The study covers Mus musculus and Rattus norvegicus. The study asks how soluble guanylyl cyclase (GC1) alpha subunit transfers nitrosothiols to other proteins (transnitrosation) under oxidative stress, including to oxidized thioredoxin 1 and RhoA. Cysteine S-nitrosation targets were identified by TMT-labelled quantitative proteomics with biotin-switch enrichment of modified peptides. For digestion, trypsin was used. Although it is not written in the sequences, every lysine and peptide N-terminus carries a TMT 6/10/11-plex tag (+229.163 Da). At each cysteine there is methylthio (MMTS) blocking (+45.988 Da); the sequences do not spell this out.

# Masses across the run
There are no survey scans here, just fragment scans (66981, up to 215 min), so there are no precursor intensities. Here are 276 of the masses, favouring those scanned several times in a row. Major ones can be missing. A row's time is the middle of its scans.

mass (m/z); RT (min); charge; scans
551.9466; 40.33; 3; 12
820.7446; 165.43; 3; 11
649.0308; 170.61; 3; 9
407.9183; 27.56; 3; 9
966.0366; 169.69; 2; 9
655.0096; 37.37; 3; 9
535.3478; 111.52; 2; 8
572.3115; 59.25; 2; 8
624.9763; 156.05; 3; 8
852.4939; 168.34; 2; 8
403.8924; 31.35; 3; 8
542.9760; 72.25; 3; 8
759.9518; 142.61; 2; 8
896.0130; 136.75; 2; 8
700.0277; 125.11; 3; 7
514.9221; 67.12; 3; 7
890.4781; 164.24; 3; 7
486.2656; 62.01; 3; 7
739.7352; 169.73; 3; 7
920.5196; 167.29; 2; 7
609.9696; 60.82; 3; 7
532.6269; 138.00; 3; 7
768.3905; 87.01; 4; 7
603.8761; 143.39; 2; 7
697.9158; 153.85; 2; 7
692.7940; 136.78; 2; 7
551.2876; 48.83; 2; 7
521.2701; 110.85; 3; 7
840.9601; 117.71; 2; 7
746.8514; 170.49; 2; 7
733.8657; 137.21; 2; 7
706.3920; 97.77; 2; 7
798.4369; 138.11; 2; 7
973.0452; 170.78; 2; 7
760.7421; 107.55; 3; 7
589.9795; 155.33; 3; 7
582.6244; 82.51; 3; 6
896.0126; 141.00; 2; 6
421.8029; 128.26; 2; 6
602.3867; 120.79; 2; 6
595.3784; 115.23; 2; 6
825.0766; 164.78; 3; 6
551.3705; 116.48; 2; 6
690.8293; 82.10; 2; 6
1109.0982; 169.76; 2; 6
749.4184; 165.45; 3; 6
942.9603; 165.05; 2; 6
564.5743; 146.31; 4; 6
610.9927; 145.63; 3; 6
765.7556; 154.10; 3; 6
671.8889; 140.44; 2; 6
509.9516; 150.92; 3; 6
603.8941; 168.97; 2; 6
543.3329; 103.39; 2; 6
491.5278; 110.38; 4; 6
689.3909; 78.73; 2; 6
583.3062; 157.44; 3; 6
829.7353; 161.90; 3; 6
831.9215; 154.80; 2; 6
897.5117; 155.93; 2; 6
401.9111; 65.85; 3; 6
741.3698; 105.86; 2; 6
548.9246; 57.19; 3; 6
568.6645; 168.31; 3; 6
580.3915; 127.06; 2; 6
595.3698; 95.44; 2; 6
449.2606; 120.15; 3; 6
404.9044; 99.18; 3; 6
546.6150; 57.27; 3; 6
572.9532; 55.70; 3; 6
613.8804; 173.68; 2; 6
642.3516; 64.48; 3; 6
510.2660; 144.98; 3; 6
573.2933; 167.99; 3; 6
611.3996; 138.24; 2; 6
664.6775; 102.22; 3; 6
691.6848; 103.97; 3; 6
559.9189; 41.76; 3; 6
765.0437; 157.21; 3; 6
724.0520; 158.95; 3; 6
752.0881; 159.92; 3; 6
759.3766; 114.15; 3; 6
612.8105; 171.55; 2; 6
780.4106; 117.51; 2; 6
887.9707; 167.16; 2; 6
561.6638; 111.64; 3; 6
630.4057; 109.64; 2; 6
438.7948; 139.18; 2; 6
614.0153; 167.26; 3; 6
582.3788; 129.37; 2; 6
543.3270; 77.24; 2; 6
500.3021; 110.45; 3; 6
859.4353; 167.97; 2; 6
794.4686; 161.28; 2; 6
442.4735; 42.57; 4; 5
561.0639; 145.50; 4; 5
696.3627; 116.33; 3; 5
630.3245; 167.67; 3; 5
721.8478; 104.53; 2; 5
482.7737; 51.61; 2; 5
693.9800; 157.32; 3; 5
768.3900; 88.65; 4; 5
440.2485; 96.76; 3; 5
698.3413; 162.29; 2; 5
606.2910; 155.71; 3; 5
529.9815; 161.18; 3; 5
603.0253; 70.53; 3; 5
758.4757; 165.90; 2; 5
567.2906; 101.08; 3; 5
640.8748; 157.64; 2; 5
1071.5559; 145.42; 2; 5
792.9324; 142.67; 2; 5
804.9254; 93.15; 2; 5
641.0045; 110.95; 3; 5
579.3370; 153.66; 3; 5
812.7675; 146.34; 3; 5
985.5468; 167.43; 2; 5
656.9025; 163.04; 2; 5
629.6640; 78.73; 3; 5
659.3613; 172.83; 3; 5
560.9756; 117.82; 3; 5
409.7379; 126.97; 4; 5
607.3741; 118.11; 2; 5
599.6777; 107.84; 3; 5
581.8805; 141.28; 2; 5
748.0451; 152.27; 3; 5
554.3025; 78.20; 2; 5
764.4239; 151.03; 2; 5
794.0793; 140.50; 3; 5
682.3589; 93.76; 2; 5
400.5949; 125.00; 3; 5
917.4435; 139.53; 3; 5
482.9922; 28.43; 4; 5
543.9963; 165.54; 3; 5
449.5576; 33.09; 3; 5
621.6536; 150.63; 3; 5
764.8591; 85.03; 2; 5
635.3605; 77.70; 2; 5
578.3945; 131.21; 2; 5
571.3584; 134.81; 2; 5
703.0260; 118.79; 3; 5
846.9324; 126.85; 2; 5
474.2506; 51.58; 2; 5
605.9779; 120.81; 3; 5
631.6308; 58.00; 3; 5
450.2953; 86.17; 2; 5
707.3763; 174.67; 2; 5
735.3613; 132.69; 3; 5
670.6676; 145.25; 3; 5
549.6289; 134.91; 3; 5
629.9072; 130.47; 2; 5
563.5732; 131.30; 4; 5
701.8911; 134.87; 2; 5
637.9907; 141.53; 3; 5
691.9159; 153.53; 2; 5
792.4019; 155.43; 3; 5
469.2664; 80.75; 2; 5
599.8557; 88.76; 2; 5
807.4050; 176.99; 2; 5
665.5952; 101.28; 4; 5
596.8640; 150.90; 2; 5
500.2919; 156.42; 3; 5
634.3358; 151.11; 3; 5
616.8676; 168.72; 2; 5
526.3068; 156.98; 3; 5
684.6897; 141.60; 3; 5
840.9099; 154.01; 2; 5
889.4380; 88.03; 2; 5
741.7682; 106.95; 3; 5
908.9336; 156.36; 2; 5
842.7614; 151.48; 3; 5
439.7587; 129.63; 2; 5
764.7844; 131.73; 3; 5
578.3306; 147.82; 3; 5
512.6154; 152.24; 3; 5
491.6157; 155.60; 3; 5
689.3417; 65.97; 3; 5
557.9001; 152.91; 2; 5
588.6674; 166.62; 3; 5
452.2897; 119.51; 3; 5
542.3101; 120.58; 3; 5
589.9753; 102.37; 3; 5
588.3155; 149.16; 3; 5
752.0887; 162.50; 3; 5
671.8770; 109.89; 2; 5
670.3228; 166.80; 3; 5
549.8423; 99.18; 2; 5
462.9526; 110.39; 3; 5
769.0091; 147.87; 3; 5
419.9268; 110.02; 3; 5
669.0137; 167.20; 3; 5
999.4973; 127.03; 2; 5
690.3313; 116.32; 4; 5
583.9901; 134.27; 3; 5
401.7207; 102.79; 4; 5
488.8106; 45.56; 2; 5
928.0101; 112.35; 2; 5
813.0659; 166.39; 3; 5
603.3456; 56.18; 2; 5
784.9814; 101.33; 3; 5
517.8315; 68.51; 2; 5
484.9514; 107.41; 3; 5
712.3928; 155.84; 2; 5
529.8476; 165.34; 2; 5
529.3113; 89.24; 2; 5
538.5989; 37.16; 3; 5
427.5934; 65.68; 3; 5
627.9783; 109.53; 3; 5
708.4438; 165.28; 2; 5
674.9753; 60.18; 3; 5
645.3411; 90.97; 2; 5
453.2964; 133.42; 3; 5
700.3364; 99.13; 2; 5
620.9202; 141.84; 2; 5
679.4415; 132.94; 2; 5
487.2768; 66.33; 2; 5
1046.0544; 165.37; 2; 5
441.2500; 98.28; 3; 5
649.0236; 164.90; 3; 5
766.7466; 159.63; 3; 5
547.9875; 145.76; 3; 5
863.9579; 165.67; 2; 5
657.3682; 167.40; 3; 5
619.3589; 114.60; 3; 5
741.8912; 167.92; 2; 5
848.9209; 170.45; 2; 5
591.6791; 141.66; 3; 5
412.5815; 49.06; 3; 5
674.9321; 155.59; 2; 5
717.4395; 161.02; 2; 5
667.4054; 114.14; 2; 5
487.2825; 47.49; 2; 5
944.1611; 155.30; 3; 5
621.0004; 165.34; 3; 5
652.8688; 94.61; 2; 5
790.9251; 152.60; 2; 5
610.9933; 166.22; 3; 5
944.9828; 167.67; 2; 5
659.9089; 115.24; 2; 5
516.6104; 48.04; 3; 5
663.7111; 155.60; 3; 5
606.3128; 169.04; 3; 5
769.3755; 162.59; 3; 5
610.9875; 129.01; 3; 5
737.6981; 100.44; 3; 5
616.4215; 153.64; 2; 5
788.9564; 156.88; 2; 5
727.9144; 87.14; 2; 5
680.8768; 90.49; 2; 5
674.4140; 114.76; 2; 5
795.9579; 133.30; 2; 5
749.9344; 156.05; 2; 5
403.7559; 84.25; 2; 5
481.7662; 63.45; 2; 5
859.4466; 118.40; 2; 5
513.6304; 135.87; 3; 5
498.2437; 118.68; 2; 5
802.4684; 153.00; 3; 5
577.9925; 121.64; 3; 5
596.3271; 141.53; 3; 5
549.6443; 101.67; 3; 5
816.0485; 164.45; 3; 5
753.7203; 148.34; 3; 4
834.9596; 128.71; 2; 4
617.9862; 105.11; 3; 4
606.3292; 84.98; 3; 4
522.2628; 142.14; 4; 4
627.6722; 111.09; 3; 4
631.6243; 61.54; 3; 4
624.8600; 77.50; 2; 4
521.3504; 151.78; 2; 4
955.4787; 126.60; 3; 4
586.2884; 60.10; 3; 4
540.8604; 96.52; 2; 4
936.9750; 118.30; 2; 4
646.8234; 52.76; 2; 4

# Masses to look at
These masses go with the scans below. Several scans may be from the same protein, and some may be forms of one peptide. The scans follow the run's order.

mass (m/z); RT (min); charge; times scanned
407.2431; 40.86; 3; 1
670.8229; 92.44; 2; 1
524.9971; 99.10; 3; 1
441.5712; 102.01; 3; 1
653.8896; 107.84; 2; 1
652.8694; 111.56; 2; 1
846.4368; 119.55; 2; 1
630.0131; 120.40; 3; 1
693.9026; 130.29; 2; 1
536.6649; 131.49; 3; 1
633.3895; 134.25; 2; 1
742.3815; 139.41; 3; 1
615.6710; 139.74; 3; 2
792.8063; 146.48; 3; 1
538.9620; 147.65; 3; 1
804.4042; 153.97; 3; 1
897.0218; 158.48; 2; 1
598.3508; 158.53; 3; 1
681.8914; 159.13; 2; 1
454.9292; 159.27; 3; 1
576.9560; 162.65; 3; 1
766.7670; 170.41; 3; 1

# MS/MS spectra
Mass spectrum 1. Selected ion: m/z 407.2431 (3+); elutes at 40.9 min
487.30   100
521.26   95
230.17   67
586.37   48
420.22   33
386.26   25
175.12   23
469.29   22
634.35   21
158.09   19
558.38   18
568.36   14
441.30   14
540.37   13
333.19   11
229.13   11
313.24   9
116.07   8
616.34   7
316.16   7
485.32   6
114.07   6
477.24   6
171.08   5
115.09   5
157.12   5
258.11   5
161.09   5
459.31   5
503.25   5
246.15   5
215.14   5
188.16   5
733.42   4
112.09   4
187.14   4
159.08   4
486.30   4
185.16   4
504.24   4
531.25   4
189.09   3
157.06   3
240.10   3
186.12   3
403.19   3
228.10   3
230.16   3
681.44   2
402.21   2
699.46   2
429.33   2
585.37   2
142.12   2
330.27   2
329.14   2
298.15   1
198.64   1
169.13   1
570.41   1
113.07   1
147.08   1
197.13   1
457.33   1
Assigned peaks: no assignments
Proposed peptide: no reliable match

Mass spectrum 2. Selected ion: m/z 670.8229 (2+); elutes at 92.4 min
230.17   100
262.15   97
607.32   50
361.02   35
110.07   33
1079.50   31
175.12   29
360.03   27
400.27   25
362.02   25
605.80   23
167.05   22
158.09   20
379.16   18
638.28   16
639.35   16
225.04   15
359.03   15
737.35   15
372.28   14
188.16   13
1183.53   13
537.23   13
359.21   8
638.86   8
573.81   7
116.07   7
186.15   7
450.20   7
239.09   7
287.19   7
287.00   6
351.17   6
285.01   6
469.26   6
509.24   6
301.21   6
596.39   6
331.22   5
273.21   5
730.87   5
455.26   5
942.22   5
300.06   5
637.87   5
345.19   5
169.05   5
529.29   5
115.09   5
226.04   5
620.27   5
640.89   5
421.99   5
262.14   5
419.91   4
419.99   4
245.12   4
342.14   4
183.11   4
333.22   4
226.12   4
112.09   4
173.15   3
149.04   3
Assigned peaks: whole tag (230.17); y(2) (262.15); b(8) (1079.50); y(1) (175.12); y(1)-NH3 (158.09); b(1) (379.16); b(4) (638.28); b(5) (737.35); b(3) (537.23); b(2) (450.20); a(1) (351.17); a(3) (509.24); b(4)-H2O (620.27); y(2)-NH3 (245.12); immonium R-NH3 (112.09)
Proposed peptide: CASTVQVDSR
Assignment confidence: 85%
Alternative assignments: nothing close
Protein: Tudor domain-containing protein 3 (Tdrd3, Q66HC1, Rattus norvegicus)

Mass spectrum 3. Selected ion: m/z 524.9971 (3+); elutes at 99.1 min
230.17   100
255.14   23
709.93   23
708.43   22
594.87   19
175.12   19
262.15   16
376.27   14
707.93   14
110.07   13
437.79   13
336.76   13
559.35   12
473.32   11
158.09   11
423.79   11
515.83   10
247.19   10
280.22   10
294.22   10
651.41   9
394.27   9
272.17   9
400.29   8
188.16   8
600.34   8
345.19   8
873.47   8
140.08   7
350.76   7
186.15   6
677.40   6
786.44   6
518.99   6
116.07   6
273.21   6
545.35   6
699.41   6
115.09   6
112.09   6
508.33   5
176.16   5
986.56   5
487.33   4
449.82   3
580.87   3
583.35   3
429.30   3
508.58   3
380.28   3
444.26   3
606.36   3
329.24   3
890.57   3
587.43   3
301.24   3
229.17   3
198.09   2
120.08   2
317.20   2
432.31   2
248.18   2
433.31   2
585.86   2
Assigned peaks: whole tag (230.17); y(2)-NH3 (255.14); b(8)^2 (594.87); y(1) (175.12); b(4)^2 (437.79); b(7)^2 (559.35); y(1)-NH3 (158.09); b(6)^2 (515.83); b(1)^2 (294.22); b(9)^2 (651.41); b(3)^2 (394.27); y(2) (272.17); y(6) (600.34); y(9) (873.47); b(2)^2 (350.76); y(8) (786.44); prec-H2O^3 (518.99); y(7) (699.41); immonium R-NH3 (112.09); y(10) (986.56); b(5)^2 (487.33); b(1) (587.43); b(8)-H2O^2 (585.86)
Proposed peptide: KISSVGSALPR
Assignment confidence: 99%
Alternative assignments: nothing close
Protein: Type 2 phosphatidylinositol 4,5-bisphosphate 4-phosphatase (Pip4p2, Q4V888, Rattus norvegicus)

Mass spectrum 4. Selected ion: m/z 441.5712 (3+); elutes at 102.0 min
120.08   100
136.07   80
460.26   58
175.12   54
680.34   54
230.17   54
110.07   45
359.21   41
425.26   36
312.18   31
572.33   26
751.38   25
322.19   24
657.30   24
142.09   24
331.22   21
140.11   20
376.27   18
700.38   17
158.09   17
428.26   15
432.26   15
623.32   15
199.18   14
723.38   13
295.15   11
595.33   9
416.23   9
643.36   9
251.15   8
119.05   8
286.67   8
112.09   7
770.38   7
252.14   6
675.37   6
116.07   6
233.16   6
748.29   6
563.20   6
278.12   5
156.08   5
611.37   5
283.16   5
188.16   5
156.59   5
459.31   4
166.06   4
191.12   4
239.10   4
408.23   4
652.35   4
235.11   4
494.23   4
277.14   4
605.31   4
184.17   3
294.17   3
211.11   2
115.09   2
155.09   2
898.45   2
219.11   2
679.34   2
Assigned peaks: immonium F (120.08); immonium Y (136.07); b(2) (460.26); y(1) (175.12); b(4) (680.34); whole tag (230.17); immonium H (110.07); b(1) (359.21); y(3) (425.26); y(2) (312.18); y(4) (572.33); b(5) (751.38); y(5)^2 (322.19); a(1) (331.22); y(6) (700.38); y(1)-NH3 (158.09); a(2) (432.26); b(3) (623.32); a(5) (723.38); y(2)-NH3 (295.15); a(3) (595.33); y(5) (643.36); internal LH (251.15); y(4)^2 (286.67); immonium R-NH3 (112.09); y(2)^2 (156.59); internal AF-CO (191.12); y(3)-NH3 (408.23); a(4) (652.35); b(3)-H2O (605.31); y(2)-H2O (294.17); b(6) (898.45); internal AF (219.11)
Proposed peptide: ETYGAFLHR
Assignment confidence: 99%
Alternative assignments: nothing close
Protein: Exocyst complex component 7 (Exoc7, O54922, Rattus norvegicus)

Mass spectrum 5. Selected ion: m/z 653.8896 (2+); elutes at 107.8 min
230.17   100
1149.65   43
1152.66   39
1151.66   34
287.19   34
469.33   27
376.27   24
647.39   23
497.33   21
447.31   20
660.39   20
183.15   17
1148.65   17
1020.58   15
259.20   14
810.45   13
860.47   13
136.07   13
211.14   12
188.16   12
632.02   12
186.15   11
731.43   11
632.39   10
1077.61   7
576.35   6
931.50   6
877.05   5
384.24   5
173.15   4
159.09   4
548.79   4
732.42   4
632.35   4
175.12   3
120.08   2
Assigned peaks: whole tag (230.17); b(1) (287.19); a(3) (469.33); y(1) (376.27); y(4) (647.39); b(3) (497.33); y(2) (447.31); b(4) (660.39); internal PL-CO (183.15); y(7) (1020.58); a(1) (259.20); y(5) (810.45); b(6) (860.47); immonium Y (136.07); internal PL (211.14); b(5) (731.43); a(4) (632.39); y(3) (576.35); b(7) (931.50); b(2) (384.24)
Proposed peptide: GPLYAEAK
Assignment confidence: 99%
Alternative assignments: nothing close
Protein: Tudor domain-containing protein 3 (Tdrd3, Q66HC1, Rattus norvegicus)

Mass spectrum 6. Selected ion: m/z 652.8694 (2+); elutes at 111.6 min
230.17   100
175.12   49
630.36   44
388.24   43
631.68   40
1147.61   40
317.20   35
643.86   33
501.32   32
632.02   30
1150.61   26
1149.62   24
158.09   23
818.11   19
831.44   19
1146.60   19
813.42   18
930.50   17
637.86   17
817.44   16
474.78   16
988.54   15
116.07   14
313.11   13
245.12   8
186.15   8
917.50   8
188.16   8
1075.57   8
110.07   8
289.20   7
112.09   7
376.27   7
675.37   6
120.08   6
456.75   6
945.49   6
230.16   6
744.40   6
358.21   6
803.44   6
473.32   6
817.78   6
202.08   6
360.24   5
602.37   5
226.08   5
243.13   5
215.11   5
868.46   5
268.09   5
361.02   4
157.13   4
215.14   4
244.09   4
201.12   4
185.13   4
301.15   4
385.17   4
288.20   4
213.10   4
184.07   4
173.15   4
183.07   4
Assigned peaks: whole tag (230.17); y(1) (175.12); b(4) (630.36); b(2) (388.24); b(1) (317.20); prec-H2O^2 (643.86); b(3) (501.32); y(1)-NH3 (158.09); b(6) (831.44); b(6)-H2O (813.42); b(7) (930.50); y(9) (988.54); y(2)-NH3 (245.12); y(8) (917.50); a(1) (289.20); immonium R-NH3 (112.09); y(6) (675.37); b(5) (744.40); y(3)-NH3 (358.21); a(6) (803.44); a(3) (473.32); internal NS (202.08); a(2) (360.24); a(4) (602.37); internal EN-H2O (226.08); internal LE (243.13); internal AL-CO (157.13); internal LE-CO (215.14); internal EN (244.09); internal LS (201.12); internal AL (185.13); internal NSV (301.15); internal NS-H2O (184.07)
Proposed peptide: SALENSVLSR
Assignment confidence: 99%
Alternative assignments: nothing close
Protein: Tudor domain-containing protein 3 (Tdrd3, Q66HC1, Rattus norvegicus)

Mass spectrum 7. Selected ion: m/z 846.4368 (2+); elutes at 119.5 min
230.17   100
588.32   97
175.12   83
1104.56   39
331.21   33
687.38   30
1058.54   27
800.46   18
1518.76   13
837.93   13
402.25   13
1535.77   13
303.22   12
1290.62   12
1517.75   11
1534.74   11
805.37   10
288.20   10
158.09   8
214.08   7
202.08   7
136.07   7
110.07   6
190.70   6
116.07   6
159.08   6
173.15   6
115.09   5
Assigned peaks: whole tag (230.17); b(4) (588.32); y(1) (175.12); y(11) (1104.56); b(1) (331.21); b(5) (687.38); b(6) (800.46); b(14) isotope (1518.76); prec-NH3^2 (837.93); b(2) (402.25); a(1) (303.22); y(13) (1290.62); b(14) (1517.75); y(8) (805.37); y(1)-NH3 (158.09); internal NS (202.08)
Proposed peptide: TAADVLSSGANSVDR
Assignment confidence: 99%
Alternative assignments: nothing close
Protein: ubiquitinyl hydrolase 1 (Otud4, A0ABK0LA32, Rattus norvegicus)

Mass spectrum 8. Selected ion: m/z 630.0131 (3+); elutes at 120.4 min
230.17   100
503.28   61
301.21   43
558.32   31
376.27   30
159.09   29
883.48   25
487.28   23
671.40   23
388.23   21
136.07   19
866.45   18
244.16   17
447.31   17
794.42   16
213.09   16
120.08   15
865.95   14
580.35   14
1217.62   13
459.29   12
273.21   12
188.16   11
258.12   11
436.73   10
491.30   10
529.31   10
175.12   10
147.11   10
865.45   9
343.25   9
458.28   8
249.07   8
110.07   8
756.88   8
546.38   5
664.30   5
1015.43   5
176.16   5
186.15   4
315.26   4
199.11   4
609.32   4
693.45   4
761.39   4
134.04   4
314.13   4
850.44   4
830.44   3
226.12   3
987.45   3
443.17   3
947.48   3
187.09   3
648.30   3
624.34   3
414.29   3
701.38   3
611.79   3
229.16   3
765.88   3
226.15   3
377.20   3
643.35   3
Assigned peaks: whole tag (230.17); y(6)^2 (503.28); b(1) (301.21); b(3) (558.32); y(1) (376.27); immonium W (159.09); b(6) (883.48); b(2) (487.28); b(4) (671.40); y(4)^2 (388.23); y(11)^2 (794.42); internal PD (213.09); y(8) (1217.62); a(2) (459.29); a(1) (273.21); internal WA (258.12); y(2) (491.30); b(11)^2 (756.88); y(8)^2 (609.32); internal PDT (314.13); internal PDTE (443.17); prec-NH3^3 (624.34); y(10)^2 (701.38)
Proposed peptide: AWAIPDTEQRDK
Assignment confidence: 99%
Alternative assignments: nothing close
Protein: Exocyst complex component 7 (Exoc7, O54922, Rattus norvegicus)

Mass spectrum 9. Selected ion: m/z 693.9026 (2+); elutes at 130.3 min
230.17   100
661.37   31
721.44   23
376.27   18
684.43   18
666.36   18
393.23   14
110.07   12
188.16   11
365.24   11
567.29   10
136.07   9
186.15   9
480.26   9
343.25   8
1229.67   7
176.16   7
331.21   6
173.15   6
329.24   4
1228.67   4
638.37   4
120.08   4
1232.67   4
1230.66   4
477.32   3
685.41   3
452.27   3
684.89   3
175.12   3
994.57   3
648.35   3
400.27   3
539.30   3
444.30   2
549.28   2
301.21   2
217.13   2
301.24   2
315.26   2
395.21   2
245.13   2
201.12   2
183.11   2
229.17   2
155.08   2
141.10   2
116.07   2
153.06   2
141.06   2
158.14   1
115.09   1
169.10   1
Assigned peaks: whole tag (230.17); y(4) (721.44); y(1) (376.27); b(4) (666.36); b(1) (393.23); a(1) (365.24); b(3) (567.29); immonium Y (136.07); b(2) (480.26); a(4) (638.37); immonium F (120.08); y(2) (477.32); a(2) (452.27); prec-H2O^2 (684.89); y(7) (994.57); b(4)-H2O (648.35); a(3) (539.30); b(3)-H2O (549.28)
Proposed peptide: YSSVPFTK
Assignment confidence: 99%
Alternative assignments: nothing close
Protein: Exocyst complex component 7 (Exoc7, O54922, Rattus norvegicus)

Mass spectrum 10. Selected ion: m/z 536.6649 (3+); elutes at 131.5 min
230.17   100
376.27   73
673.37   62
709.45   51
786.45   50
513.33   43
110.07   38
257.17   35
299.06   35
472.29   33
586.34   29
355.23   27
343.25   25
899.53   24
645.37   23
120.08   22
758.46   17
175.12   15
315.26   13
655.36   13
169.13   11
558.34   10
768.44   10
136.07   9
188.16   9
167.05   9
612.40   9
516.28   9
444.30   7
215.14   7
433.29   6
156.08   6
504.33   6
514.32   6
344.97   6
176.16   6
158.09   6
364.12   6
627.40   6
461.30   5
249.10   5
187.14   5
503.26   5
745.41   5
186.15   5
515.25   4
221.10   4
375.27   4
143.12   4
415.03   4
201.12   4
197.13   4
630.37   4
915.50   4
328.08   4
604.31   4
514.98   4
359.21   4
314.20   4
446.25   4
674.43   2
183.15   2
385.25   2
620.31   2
Assigned peaks: whole tag (230.17); y(1) (376.27); b(4) (673.37); y(4) (709.45); b(5) (786.45); y(2) (513.33); immonium H (110.07); y(2)^2 (257.17); b(2) (472.29); b(3) (586.34); y(4)^2 (355.23); b(1) (343.25); b(6) (899.53); a(4) (645.37); a(5) (758.46); a(1) (315.26); b(4)-H2O (655.36); internal PV-CO (169.13); a(3) (558.34); b(5)-H2O (768.44); y(3) (612.40); a(2) (444.30); internal SI (201.12); internal PV (197.13); internal SII (314.20)
Proposed peptide: LENSIIPVHK
Assignment confidence: 99%
Alternative assignments: nothing close
Protein: Exocyst complex component 7 (Exoc7, O54922, Rattus norvegicus)

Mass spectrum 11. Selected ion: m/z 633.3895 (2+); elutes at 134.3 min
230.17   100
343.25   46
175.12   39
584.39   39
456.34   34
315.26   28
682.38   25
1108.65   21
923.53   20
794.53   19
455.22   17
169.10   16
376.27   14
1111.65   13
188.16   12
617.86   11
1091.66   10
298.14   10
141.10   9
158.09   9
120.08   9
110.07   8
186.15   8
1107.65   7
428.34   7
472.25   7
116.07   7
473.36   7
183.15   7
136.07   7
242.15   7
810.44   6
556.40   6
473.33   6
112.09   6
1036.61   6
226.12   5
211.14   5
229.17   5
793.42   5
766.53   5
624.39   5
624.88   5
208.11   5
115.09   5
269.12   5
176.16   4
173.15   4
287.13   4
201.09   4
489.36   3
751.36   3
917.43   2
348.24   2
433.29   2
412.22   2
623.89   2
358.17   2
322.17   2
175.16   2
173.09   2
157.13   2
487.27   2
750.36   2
Assigned peaks: whole tag (230.17); b(1) (343.25); y(1) (175.12); b(3) (584.39); b(2) (456.34); a(1) (315.26); y(6) (682.38); y(8) (923.53); b(5) (794.53); y(4)-NH3 (455.22); internal PA (169.10); b(8) (1091.66); internal PAE (298.14); internal PA-CO (141.10); y(1)-NH3 (158.09); a(2) (428.34); y(4) (472.25); internal PL-CO (183.15); internal LQ (242.15); y(7) (810.44); a(3) (556.40); immonium R-NH3 (112.09); internal QP (226.12); internal PL (211.14); y(7)-NH3 (793.42); a(5) (766.53); prec-H2O^2 (624.39); y(2)-NH3 (287.13); internal AE (201.09); y(3)-NH3 (358.17); internal AE-CO (173.09)
Proposed peptide: LLQPLPAER
Assignment confidence: 99%
Alternative assignments: nothing close
Protein: Sorting nexin-15 (Snx15, Q4V896, Rattus norvegicus)

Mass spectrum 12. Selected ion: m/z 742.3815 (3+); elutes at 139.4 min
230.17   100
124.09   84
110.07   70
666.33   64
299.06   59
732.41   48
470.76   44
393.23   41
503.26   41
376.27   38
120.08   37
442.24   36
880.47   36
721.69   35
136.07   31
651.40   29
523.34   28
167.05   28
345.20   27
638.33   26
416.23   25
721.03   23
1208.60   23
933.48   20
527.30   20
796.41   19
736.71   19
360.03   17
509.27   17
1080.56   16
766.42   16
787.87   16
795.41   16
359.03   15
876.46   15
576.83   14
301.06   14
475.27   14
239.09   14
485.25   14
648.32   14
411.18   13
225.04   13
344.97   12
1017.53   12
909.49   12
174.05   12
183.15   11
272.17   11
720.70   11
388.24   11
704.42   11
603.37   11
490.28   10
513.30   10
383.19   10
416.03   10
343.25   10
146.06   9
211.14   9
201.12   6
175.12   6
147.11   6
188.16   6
Assigned peaks: whole tag (230.17); immonium H (110.07); b(4) (666.33); b(3) (503.26); y(1) (376.27); immonium F (120.08); y(6) (880.47); immonium Y (136.07); y(4) (651.40); y(2) (523.34); b(1) (345.20); a(4) (638.33); b(2) (416.23); b(9) (1208.60); b(7) (933.48); prec-NH3^3 (736.71); y(7)^2 (509.27); b(8) (1080.56); y(5) (766.42); b(12)^2 (787.87); b(6) (876.46); a(3) (475.27); b(3)-H2O (485.25); b(4)-H2O (648.32); y(7) (1017.53); internal PL-CO (183.15); a(2) (388.24); internal PL (211.14)
Proposed peptide: DASYPLGFQHNDGAFK
Assignment confidence: 99%
Alternative assignments: nothing close
Protein: Tudor domain-containing protein 3 (Tdrd3, Q66HC1, Rattus norvegicus)

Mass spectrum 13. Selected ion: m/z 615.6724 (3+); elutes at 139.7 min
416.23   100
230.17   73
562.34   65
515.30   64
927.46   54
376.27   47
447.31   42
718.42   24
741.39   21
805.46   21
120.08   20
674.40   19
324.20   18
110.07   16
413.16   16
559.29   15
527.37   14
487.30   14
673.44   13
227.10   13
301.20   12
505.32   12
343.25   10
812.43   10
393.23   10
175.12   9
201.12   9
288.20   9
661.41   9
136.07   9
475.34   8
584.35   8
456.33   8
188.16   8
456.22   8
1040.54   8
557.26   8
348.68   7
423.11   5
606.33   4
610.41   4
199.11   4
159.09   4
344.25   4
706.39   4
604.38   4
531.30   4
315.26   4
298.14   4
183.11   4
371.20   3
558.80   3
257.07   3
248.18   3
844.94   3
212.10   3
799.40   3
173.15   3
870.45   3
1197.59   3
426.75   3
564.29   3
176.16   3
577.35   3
Assigned peaks: b(2) (416.23); whole tag (230.17); y(3) (562.34); b(3) (515.30); b(7) (927.46); y(1) (376.27); y(2) (447.31); y(5) (718.42); b(5) (741.39); y(6) (805.46); internal PEAD (413.16); a(3) (487.30); internal PE (227.10); b(1) (301.20); b(6) (812.43); internal LS (201.12); y(4) (661.41); b(8) (1040.54); internal PE-CO (199.11); internal PEA (298.14); internal LS-H2O (183.11)
Proposed peptide: ADVPEADLSGVDAK
Assignment confidence: 90%
Alternative assignments: nothing close
Protein: SWI/SNF-related matrix-associated actin-dependent regulator of chromatin subfamily A-like protein 1 (Smarcal1, B4F769, Rattus norvegicus)

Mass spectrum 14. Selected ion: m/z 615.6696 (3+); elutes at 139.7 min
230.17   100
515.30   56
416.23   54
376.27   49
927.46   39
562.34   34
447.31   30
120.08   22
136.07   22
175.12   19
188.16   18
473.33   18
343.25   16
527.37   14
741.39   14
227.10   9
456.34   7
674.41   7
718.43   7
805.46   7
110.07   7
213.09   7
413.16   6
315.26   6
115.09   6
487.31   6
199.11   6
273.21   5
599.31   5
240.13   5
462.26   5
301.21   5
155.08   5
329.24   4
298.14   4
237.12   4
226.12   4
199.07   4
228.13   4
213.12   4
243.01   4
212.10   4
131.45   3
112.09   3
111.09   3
Same precursor as scan 13 and at about the same time. Shared peaks include that scan's b(3), b(5), b(7), y(1), y(2), y(3), y(5) and y(6).
Assigned peaks: whole tag (230.17); b(3) (515.30); b(2) (416.23); y(1) (376.27); b(7) (927.46); y(3) (562.34); y(2) (447.31); b(5) (741.39); internal PE (227.10); y(5) (718.43); y(6) (805.46); internal PEAD (413.16); a(3) (487.31); internal PE-CO (199.11); a(1) (273.21); b(1) (301.21); internal PEA (298.14)
Proposed peptide: ADVPEADLSGVDAK
Assignment confidence: 99%
Alternative assignments: nothing close
Protein: SWI/SNF-related matrix-associated actin-dependent regulator of chromatin subfamily A-like protein 1 (Smarcal1, B4F769, Rattus norvegicus)

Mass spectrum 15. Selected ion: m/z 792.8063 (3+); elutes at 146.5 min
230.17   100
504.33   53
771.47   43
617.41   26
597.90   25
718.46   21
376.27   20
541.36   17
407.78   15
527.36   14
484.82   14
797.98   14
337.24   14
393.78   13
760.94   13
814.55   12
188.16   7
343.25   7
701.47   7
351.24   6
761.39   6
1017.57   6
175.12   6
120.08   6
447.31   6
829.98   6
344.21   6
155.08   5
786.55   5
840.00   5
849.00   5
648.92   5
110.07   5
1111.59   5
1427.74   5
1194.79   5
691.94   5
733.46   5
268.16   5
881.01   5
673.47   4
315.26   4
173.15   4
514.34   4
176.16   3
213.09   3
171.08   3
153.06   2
Assigned peaks: whole tag (230.17); y(3) (504.33); prec-CH4SO^3 (771.47); y(4) (617.41); b(7)^2 (597.90); y(5) (718.46); y(1) (376.27); b(6)^2 (541.36); b(3)^2 (407.78); b(5)^2 (484.82); b(3) (814.55); b(2) (701.47); b(2)^2 (351.24); y(8)-CH4SO (1017.57); y(2) (447.31); b(11)^2 (829.98); b(1) (344.21); internal PG (155.08); a(3) (786.55); b(7) (1194.79); b(9)^2 (691.94); internal LPG (268.16); a(2) (673.47)
Proposed peptide: NKLPGLITSM(+15.99)ETIGAK
Assignment confidence: 99%
Alternative assignments: nothing close
Protein: Exocyst complex component 7 (Exoc7, O54922, Rattus norvegicus)

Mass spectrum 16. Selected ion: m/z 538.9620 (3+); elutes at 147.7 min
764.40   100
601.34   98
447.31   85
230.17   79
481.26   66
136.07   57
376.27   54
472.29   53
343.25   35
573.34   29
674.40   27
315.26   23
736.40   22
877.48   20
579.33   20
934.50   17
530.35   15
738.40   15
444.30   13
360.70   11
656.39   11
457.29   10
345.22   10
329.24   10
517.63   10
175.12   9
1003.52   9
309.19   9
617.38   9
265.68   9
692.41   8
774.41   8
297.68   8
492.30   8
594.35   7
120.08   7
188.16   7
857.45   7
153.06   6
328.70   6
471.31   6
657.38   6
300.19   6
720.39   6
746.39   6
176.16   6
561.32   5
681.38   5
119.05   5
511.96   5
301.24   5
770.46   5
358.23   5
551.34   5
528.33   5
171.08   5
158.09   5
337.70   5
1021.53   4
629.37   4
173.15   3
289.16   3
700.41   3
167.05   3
Assigned peaks: b(4) (764.40); b(3) (601.34); y(2) (447.31); whole tag (230.17); immonium Y (136.07); y(1) (376.27); b(2) (472.29); b(1) (343.25); a(3) (573.34); y(5)-CH4SO (674.40); a(1) (315.26); a(4) (736.40); b(5) (877.48); b(6) (934.50); y(3)-CH4SO (530.35); y(5) (738.40); a(2) (444.30); y(5)-H2O^2 (360.70); prec-CH4SO^3 (517.63); b(7)-H2O (1003.52); y(4)-CH4SO (617.38); y(3)-CH4SO^2 (265.68); y(3)^2 (297.68); y(3) (594.35); y(5)-H2O (720.39); b(4)-H2O (746.39); y(4) (681.38); b(7) (1021.53); y(3)-NH3^2 (289.16)
Proposed peptide: LEEYLGSM(+15.99)AK
Assignment confidence: 99%
Alternative assignments: nothing close
Protein: Exocyst complex component 7 (Exoc7, O54922, Rattus norvegicus)

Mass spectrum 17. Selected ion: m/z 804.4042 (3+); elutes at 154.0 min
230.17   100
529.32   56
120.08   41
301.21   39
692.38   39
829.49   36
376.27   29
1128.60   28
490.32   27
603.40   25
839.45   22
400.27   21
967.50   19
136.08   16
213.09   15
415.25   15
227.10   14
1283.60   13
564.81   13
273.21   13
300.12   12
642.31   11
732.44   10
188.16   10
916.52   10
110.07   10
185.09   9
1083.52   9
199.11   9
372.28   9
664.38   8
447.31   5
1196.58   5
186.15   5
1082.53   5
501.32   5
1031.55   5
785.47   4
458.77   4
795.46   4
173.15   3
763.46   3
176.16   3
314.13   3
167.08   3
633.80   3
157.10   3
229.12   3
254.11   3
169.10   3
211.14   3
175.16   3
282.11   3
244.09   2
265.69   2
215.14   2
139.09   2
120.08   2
Assigned peaks: whole tag (230.17); b(3) (529.32); immonium F (120.08); b(1) (301.21); b(4) (692.38); y(5) (829.49); y(1) (376.27); y(8) (1128.60); y(2) (490.32); y(3) (603.40); b(5) (839.45); b(2) (400.27); b(6) (967.50); immonium Y (136.08); internal PD (213.09); y(5)^2 (415.25); internal PE (227.10); b(9) (1283.60); y(8)^2 (564.81); a(1) (273.21); internal SPD (300.12); y(4) (732.44); y(6) (916.52); internal SP (185.09); internal PE-CO (199.11); a(2) (372.28); a(4) (664.38); b(8) (1196.58); b(7) (1082.53); a(3) (501.32); y(7) (1031.55); y(6)^2 (458.77); internal SPE (314.13); internal SP-H2O (167.08); internal SP-CO (157.10); internal VE (229.12); internal SPD-H2O (282.11); internal QD (244.09)
Proposed peptide: AVEYFQDNSPDSPELNK
Assignment confidence: 99%
Alternative assignments: nothing close
Protein: Exocyst complex component 7 (Exoc7, O54922, Rattus norvegicus)

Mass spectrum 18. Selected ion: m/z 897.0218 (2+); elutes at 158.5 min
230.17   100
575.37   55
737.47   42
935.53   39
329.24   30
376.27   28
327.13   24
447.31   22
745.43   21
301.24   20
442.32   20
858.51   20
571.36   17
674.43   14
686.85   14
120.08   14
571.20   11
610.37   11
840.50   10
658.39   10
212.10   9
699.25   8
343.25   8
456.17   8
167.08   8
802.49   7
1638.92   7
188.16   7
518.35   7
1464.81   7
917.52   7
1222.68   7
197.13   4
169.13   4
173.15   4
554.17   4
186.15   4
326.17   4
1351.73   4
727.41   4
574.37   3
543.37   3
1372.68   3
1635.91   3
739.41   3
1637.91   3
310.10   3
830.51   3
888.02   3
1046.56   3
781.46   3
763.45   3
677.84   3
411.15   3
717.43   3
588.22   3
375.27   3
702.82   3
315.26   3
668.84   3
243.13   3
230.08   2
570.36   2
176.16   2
Assigned peaks: whole tag (230.17); y(6) (935.53); b(1) (329.24); y(1) (376.27); y(2) (447.31); b(5) (745.43); a(1) (301.24); b(2) (442.32); b(6) (858.51); b(3) (571.36); y(3) (610.37); b(6)-H2O (840.50); b(4) (658.39); y(11) (1464.81); y(6)-H2O (917.52); y(9) (1222.68); internal PVE (326.17); y(10) (1351.73); b(5)-H2O (727.41); a(3) (543.37); y(4) (739.41); a(6) (830.51); prec-H2O^2 (888.02); a(5) (717.43)
Proposed peptide: VIESSIPVEYAK
Assignment confidence: 99%
Alternative assignments: nothing close
Protein: Tudor domain-containing protein 3 (Tdrd3, Q66HC1, Rattus norvegicus)

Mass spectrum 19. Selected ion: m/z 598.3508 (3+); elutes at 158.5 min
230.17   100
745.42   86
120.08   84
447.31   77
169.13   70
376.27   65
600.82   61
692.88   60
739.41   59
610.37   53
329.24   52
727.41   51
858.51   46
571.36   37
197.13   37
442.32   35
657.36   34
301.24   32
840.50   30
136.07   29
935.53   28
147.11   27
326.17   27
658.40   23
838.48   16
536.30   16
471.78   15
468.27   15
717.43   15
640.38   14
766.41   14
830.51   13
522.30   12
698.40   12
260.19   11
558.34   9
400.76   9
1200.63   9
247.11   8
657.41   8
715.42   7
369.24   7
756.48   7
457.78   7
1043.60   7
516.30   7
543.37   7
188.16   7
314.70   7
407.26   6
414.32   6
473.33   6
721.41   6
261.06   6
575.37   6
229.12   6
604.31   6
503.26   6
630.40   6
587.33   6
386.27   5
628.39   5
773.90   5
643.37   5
The same neutral mass as scan 18, at another charge and at about the same time. The peaks in common include that scan's b(4), b(5), b(6), y(1), y(2), y(3), y(4) and y(6).
Assigned peaks: whole tag (230.17); b(5) (745.42); y(2) (447.31); internal PV-CO (169.13); y(1) (376.27); y(4) (739.41); y(3) (610.37); b(1) (329.24); b(5)-H2O (727.41); b(6) (858.51); b(3) (571.36); internal PV (197.13); b(2) (442.32); a(1) (301.24); b(6)-H2O (840.50); immonium Y (136.07); y(6) (935.53); internal PVE (326.17); b(4) (658.40); y(5) (838.48); y(6)^2 (468.27); a(5) (717.43); b(4)-H2O (640.38); a(6) (830.51); y(7)-NH3^2 (516.30); a(3) (543.37); a(2) (414.32); y(4)-H2O (721.41); internal VE (229.12); a(4) (630.40)
Proposed peptide: VIESSIPVEYAK
Assignment confidence: 99%
Alternative assignments: nothing close
Protein: Tudor domain-containing protein 3 (Tdrd3, Q66HC1, Rattus norvegicus)

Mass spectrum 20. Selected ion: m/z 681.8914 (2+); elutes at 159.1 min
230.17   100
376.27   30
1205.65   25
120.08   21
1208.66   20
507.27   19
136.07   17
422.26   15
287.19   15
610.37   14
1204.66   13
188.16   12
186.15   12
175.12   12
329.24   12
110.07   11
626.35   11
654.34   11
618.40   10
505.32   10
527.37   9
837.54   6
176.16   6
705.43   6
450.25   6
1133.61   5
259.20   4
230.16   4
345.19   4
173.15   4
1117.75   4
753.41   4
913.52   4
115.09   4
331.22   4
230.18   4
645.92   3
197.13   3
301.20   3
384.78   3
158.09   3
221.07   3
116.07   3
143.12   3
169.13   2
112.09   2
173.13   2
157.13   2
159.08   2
Assigned peaks: whole tag (230.17); y(1) (376.27); immonium F (120.08); b(3) (507.27); immonium Y (136.07); a(2) (422.26); b(1) (287.19); y(3) (610.37); a(4) (626.35); b(4) (654.34); b(2) (450.25); a(1) (259.20); b(5) (753.41); y(6) (913.52)
Proposed peptide: GYGFVSFK
Assignment confidence: 99%
Alternative assignments: nothing close
Protein: RNA-binding protein 42 (Rbm42, Q6AXT7, Rattus norvegicus)

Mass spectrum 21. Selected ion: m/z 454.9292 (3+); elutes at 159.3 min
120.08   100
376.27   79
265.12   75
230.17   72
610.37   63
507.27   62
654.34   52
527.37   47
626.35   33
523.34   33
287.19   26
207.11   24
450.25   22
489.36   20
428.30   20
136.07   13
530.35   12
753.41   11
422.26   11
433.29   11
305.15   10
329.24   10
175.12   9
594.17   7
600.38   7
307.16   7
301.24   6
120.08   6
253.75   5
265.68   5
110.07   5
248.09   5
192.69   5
Same neutral mass as scan 20, in a different charge state and at about the same time. The peaks in common include that scan's b(1), b(2), b(3), b(4), b(5), y(1) and y(3).
Assigned peaks: immonium F (120.08); y(1) (376.27); whole tag (230.17); y(3) (610.37); b(3) (507.27); b(4) (654.34); a(4) (626.35); y(2) (523.34); b(1) (287.19); b(2) (450.25); immonium Y (136.07); b(5) (753.41); a(2) (422.26)
Proposed peptide: GYGFVSFK
Assignment confidence: 99%
Alternative assignments: nothing close
Protein: RNA-binding protein 42 (Rbm42, Q6AXT7, Rattus norvegicus)

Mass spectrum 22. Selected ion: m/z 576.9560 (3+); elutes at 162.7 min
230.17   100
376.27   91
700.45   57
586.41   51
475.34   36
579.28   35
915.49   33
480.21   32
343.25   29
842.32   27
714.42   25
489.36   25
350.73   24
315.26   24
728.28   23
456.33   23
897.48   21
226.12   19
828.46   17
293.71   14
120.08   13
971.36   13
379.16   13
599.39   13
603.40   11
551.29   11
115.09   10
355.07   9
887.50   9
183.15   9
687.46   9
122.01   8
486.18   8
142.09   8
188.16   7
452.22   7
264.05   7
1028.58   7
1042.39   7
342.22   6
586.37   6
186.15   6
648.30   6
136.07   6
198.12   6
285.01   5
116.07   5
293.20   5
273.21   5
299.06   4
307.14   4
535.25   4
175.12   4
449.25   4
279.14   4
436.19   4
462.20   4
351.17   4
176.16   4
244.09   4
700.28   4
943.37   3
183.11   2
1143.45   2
Assigned peaks: whole tag (230.17); y(1) (376.27); y(3) (586.41); b(3) (579.28); b(2) (480.21); b(5) (842.32); y(2) (489.36); b(4) (728.28); y(3)^2 (293.71); b(6) (971.36); b(1) (379.16); a(3) (551.29); y(4) (687.46); a(2) (452.22); b(7) (1042.39); b(2)-H2O (462.20); a(1) (351.17); a(4) (700.28); a(6) (943.37); b(8) (1143.45)
Proposed peptide: CTVCNEATPIK
Assignment confidence: 99%
Alternative assignments: nothing close
Protein: Type 2 phosphatidylinositol 4,5-bisphosphate 4-phosphatase (Pip4p2, Q4V888, Rattus norvegicus)

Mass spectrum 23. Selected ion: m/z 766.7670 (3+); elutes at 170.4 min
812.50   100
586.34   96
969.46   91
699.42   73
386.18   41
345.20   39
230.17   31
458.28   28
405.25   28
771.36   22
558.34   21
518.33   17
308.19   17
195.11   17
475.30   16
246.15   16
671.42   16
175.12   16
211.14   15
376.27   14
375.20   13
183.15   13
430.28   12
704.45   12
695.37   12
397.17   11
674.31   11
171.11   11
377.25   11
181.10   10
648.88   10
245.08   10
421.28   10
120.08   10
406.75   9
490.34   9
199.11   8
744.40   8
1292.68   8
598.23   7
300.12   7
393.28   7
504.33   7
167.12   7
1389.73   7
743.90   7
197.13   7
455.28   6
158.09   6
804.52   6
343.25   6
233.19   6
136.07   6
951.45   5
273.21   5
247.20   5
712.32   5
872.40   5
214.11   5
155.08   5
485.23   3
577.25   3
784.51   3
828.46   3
Assigned peaks: b(5) (812.50); b(3) (586.34); y(9) (969.46); b(4) (699.42); y(7)^2 (386.18); b(1) (345.20); whole tag (230.17); b(2) (458.28); internal LPPP (405.25); y(7) (771.36); a(3) (558.34); internal PPPLI (518.33); internal LPP (308.19); internal PP (195.11); y(2) (246.15); a(4) (671.42); y(1) (175.12); internal LP (211.14); y(3) (375.20); internal LP-CO (183.15); a(2) (430.28); y(13)^2 (695.37); internal PPSD (397.17); y(6) (674.31); internal PT-CO (171.11); internal PT-H2O (181.10); internal DE (245.08); internal ILPP (421.28); internal PT (199.11); y(14)^2 isotope (744.40); y(12) (1292.68); internal PSD (300.12); internal PP-CO (167.12); y(13) (1389.73); y(14)^2 (743.90); y(1)-NH3 (158.09); y(9)-H2O (951.45); y(8) (872.40); y(9)^2 (485.23); y(5) (577.25); a(5) (784.51)
Proposed peptide: DLQILPPPLIPTPPSDEAR
Assignment confidence: 99%
Alternative assignments: nothing close
Protein: Sorting nexin-15 (Snx15, Q4V896, Rattus norvegicus)

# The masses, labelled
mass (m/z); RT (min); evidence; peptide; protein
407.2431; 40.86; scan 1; unknown; -
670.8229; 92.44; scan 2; CASTVQVDSR; Tdrd3
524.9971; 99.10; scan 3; KISSVGSALPR; Pip4p2
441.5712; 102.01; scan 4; ETYGAFLHR; Exoc7
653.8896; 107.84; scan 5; GPLYAEAK; Tdrd3
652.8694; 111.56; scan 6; SALENSVLSR; Tdrd3
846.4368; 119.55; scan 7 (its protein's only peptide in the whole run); TAADVLSSGANSVDR; Otud4 (rests on one peptide)
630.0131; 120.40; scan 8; AWAIPDTEQRDK; Exoc7
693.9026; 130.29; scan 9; YSSVPFTK; Exoc7
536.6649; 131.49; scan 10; LENSIIPVHK; Exoc7
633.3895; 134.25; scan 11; LLQPLPAER; Snx15
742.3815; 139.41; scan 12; DASYPLGFQHNDGAFK; Tdrd3
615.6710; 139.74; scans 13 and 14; ADVPEADLSGVDAK; Smarcal1
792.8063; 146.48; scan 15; NKLPGLITSM(+15.99)ETIGAK; Exoc7
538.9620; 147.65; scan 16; LEEYLGSM(+15.99)AK; Exoc7
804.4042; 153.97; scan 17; AVEYFQDNSPDSPELNK; Exoc7
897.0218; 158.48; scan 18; VIESSIPVEYAK; Tdrd3
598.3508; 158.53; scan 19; VIESSIPVEYAK; Tdrd3
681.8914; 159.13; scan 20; GYGFVSFK; Rbm42
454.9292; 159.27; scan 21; GYGFVSFK; Rbm42
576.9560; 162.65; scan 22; CTVCNEATPIK; Pip4p2
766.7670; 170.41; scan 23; DLQILPPPLIPTPPSDEAR; Snx15

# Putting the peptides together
- Scans 2, 5, 6, 12, 18 and 19: 5 peptides of Tudor domain-containing protein 3 (Tdrd3, Q66HC1, Rattus norvegicus). These scans cover residues 98-107, 345-354, 389-404, 417-424 and 543-554 of its 651 residues.
- Scans 3 and 22: 2 peptides of Type 2 phosphatidylinositol 4,5-bisphosphate 4-phosphatase (Pip4p2, Q4V888, Rattus norvegicus). These scans cover residues 78-88 and 179-189 of its 257 residues.
- Scans 4, 8, 9, 10, 15, 16 and 17: 7 peptides of Exocyst complex component 7 (Exoc7, O54922, Rattus norvegicus). These scans cover residues 56-65, 109-118, 122-138, 377-392, 590-601 and 612-628 of its 653 residues.
- Scans 11 and 23: 2 peptides of Sorting nexin-15 (Snx15, Q4V896, Rattus norvegicus). These scans cover residues 138-165 of its 338 residues.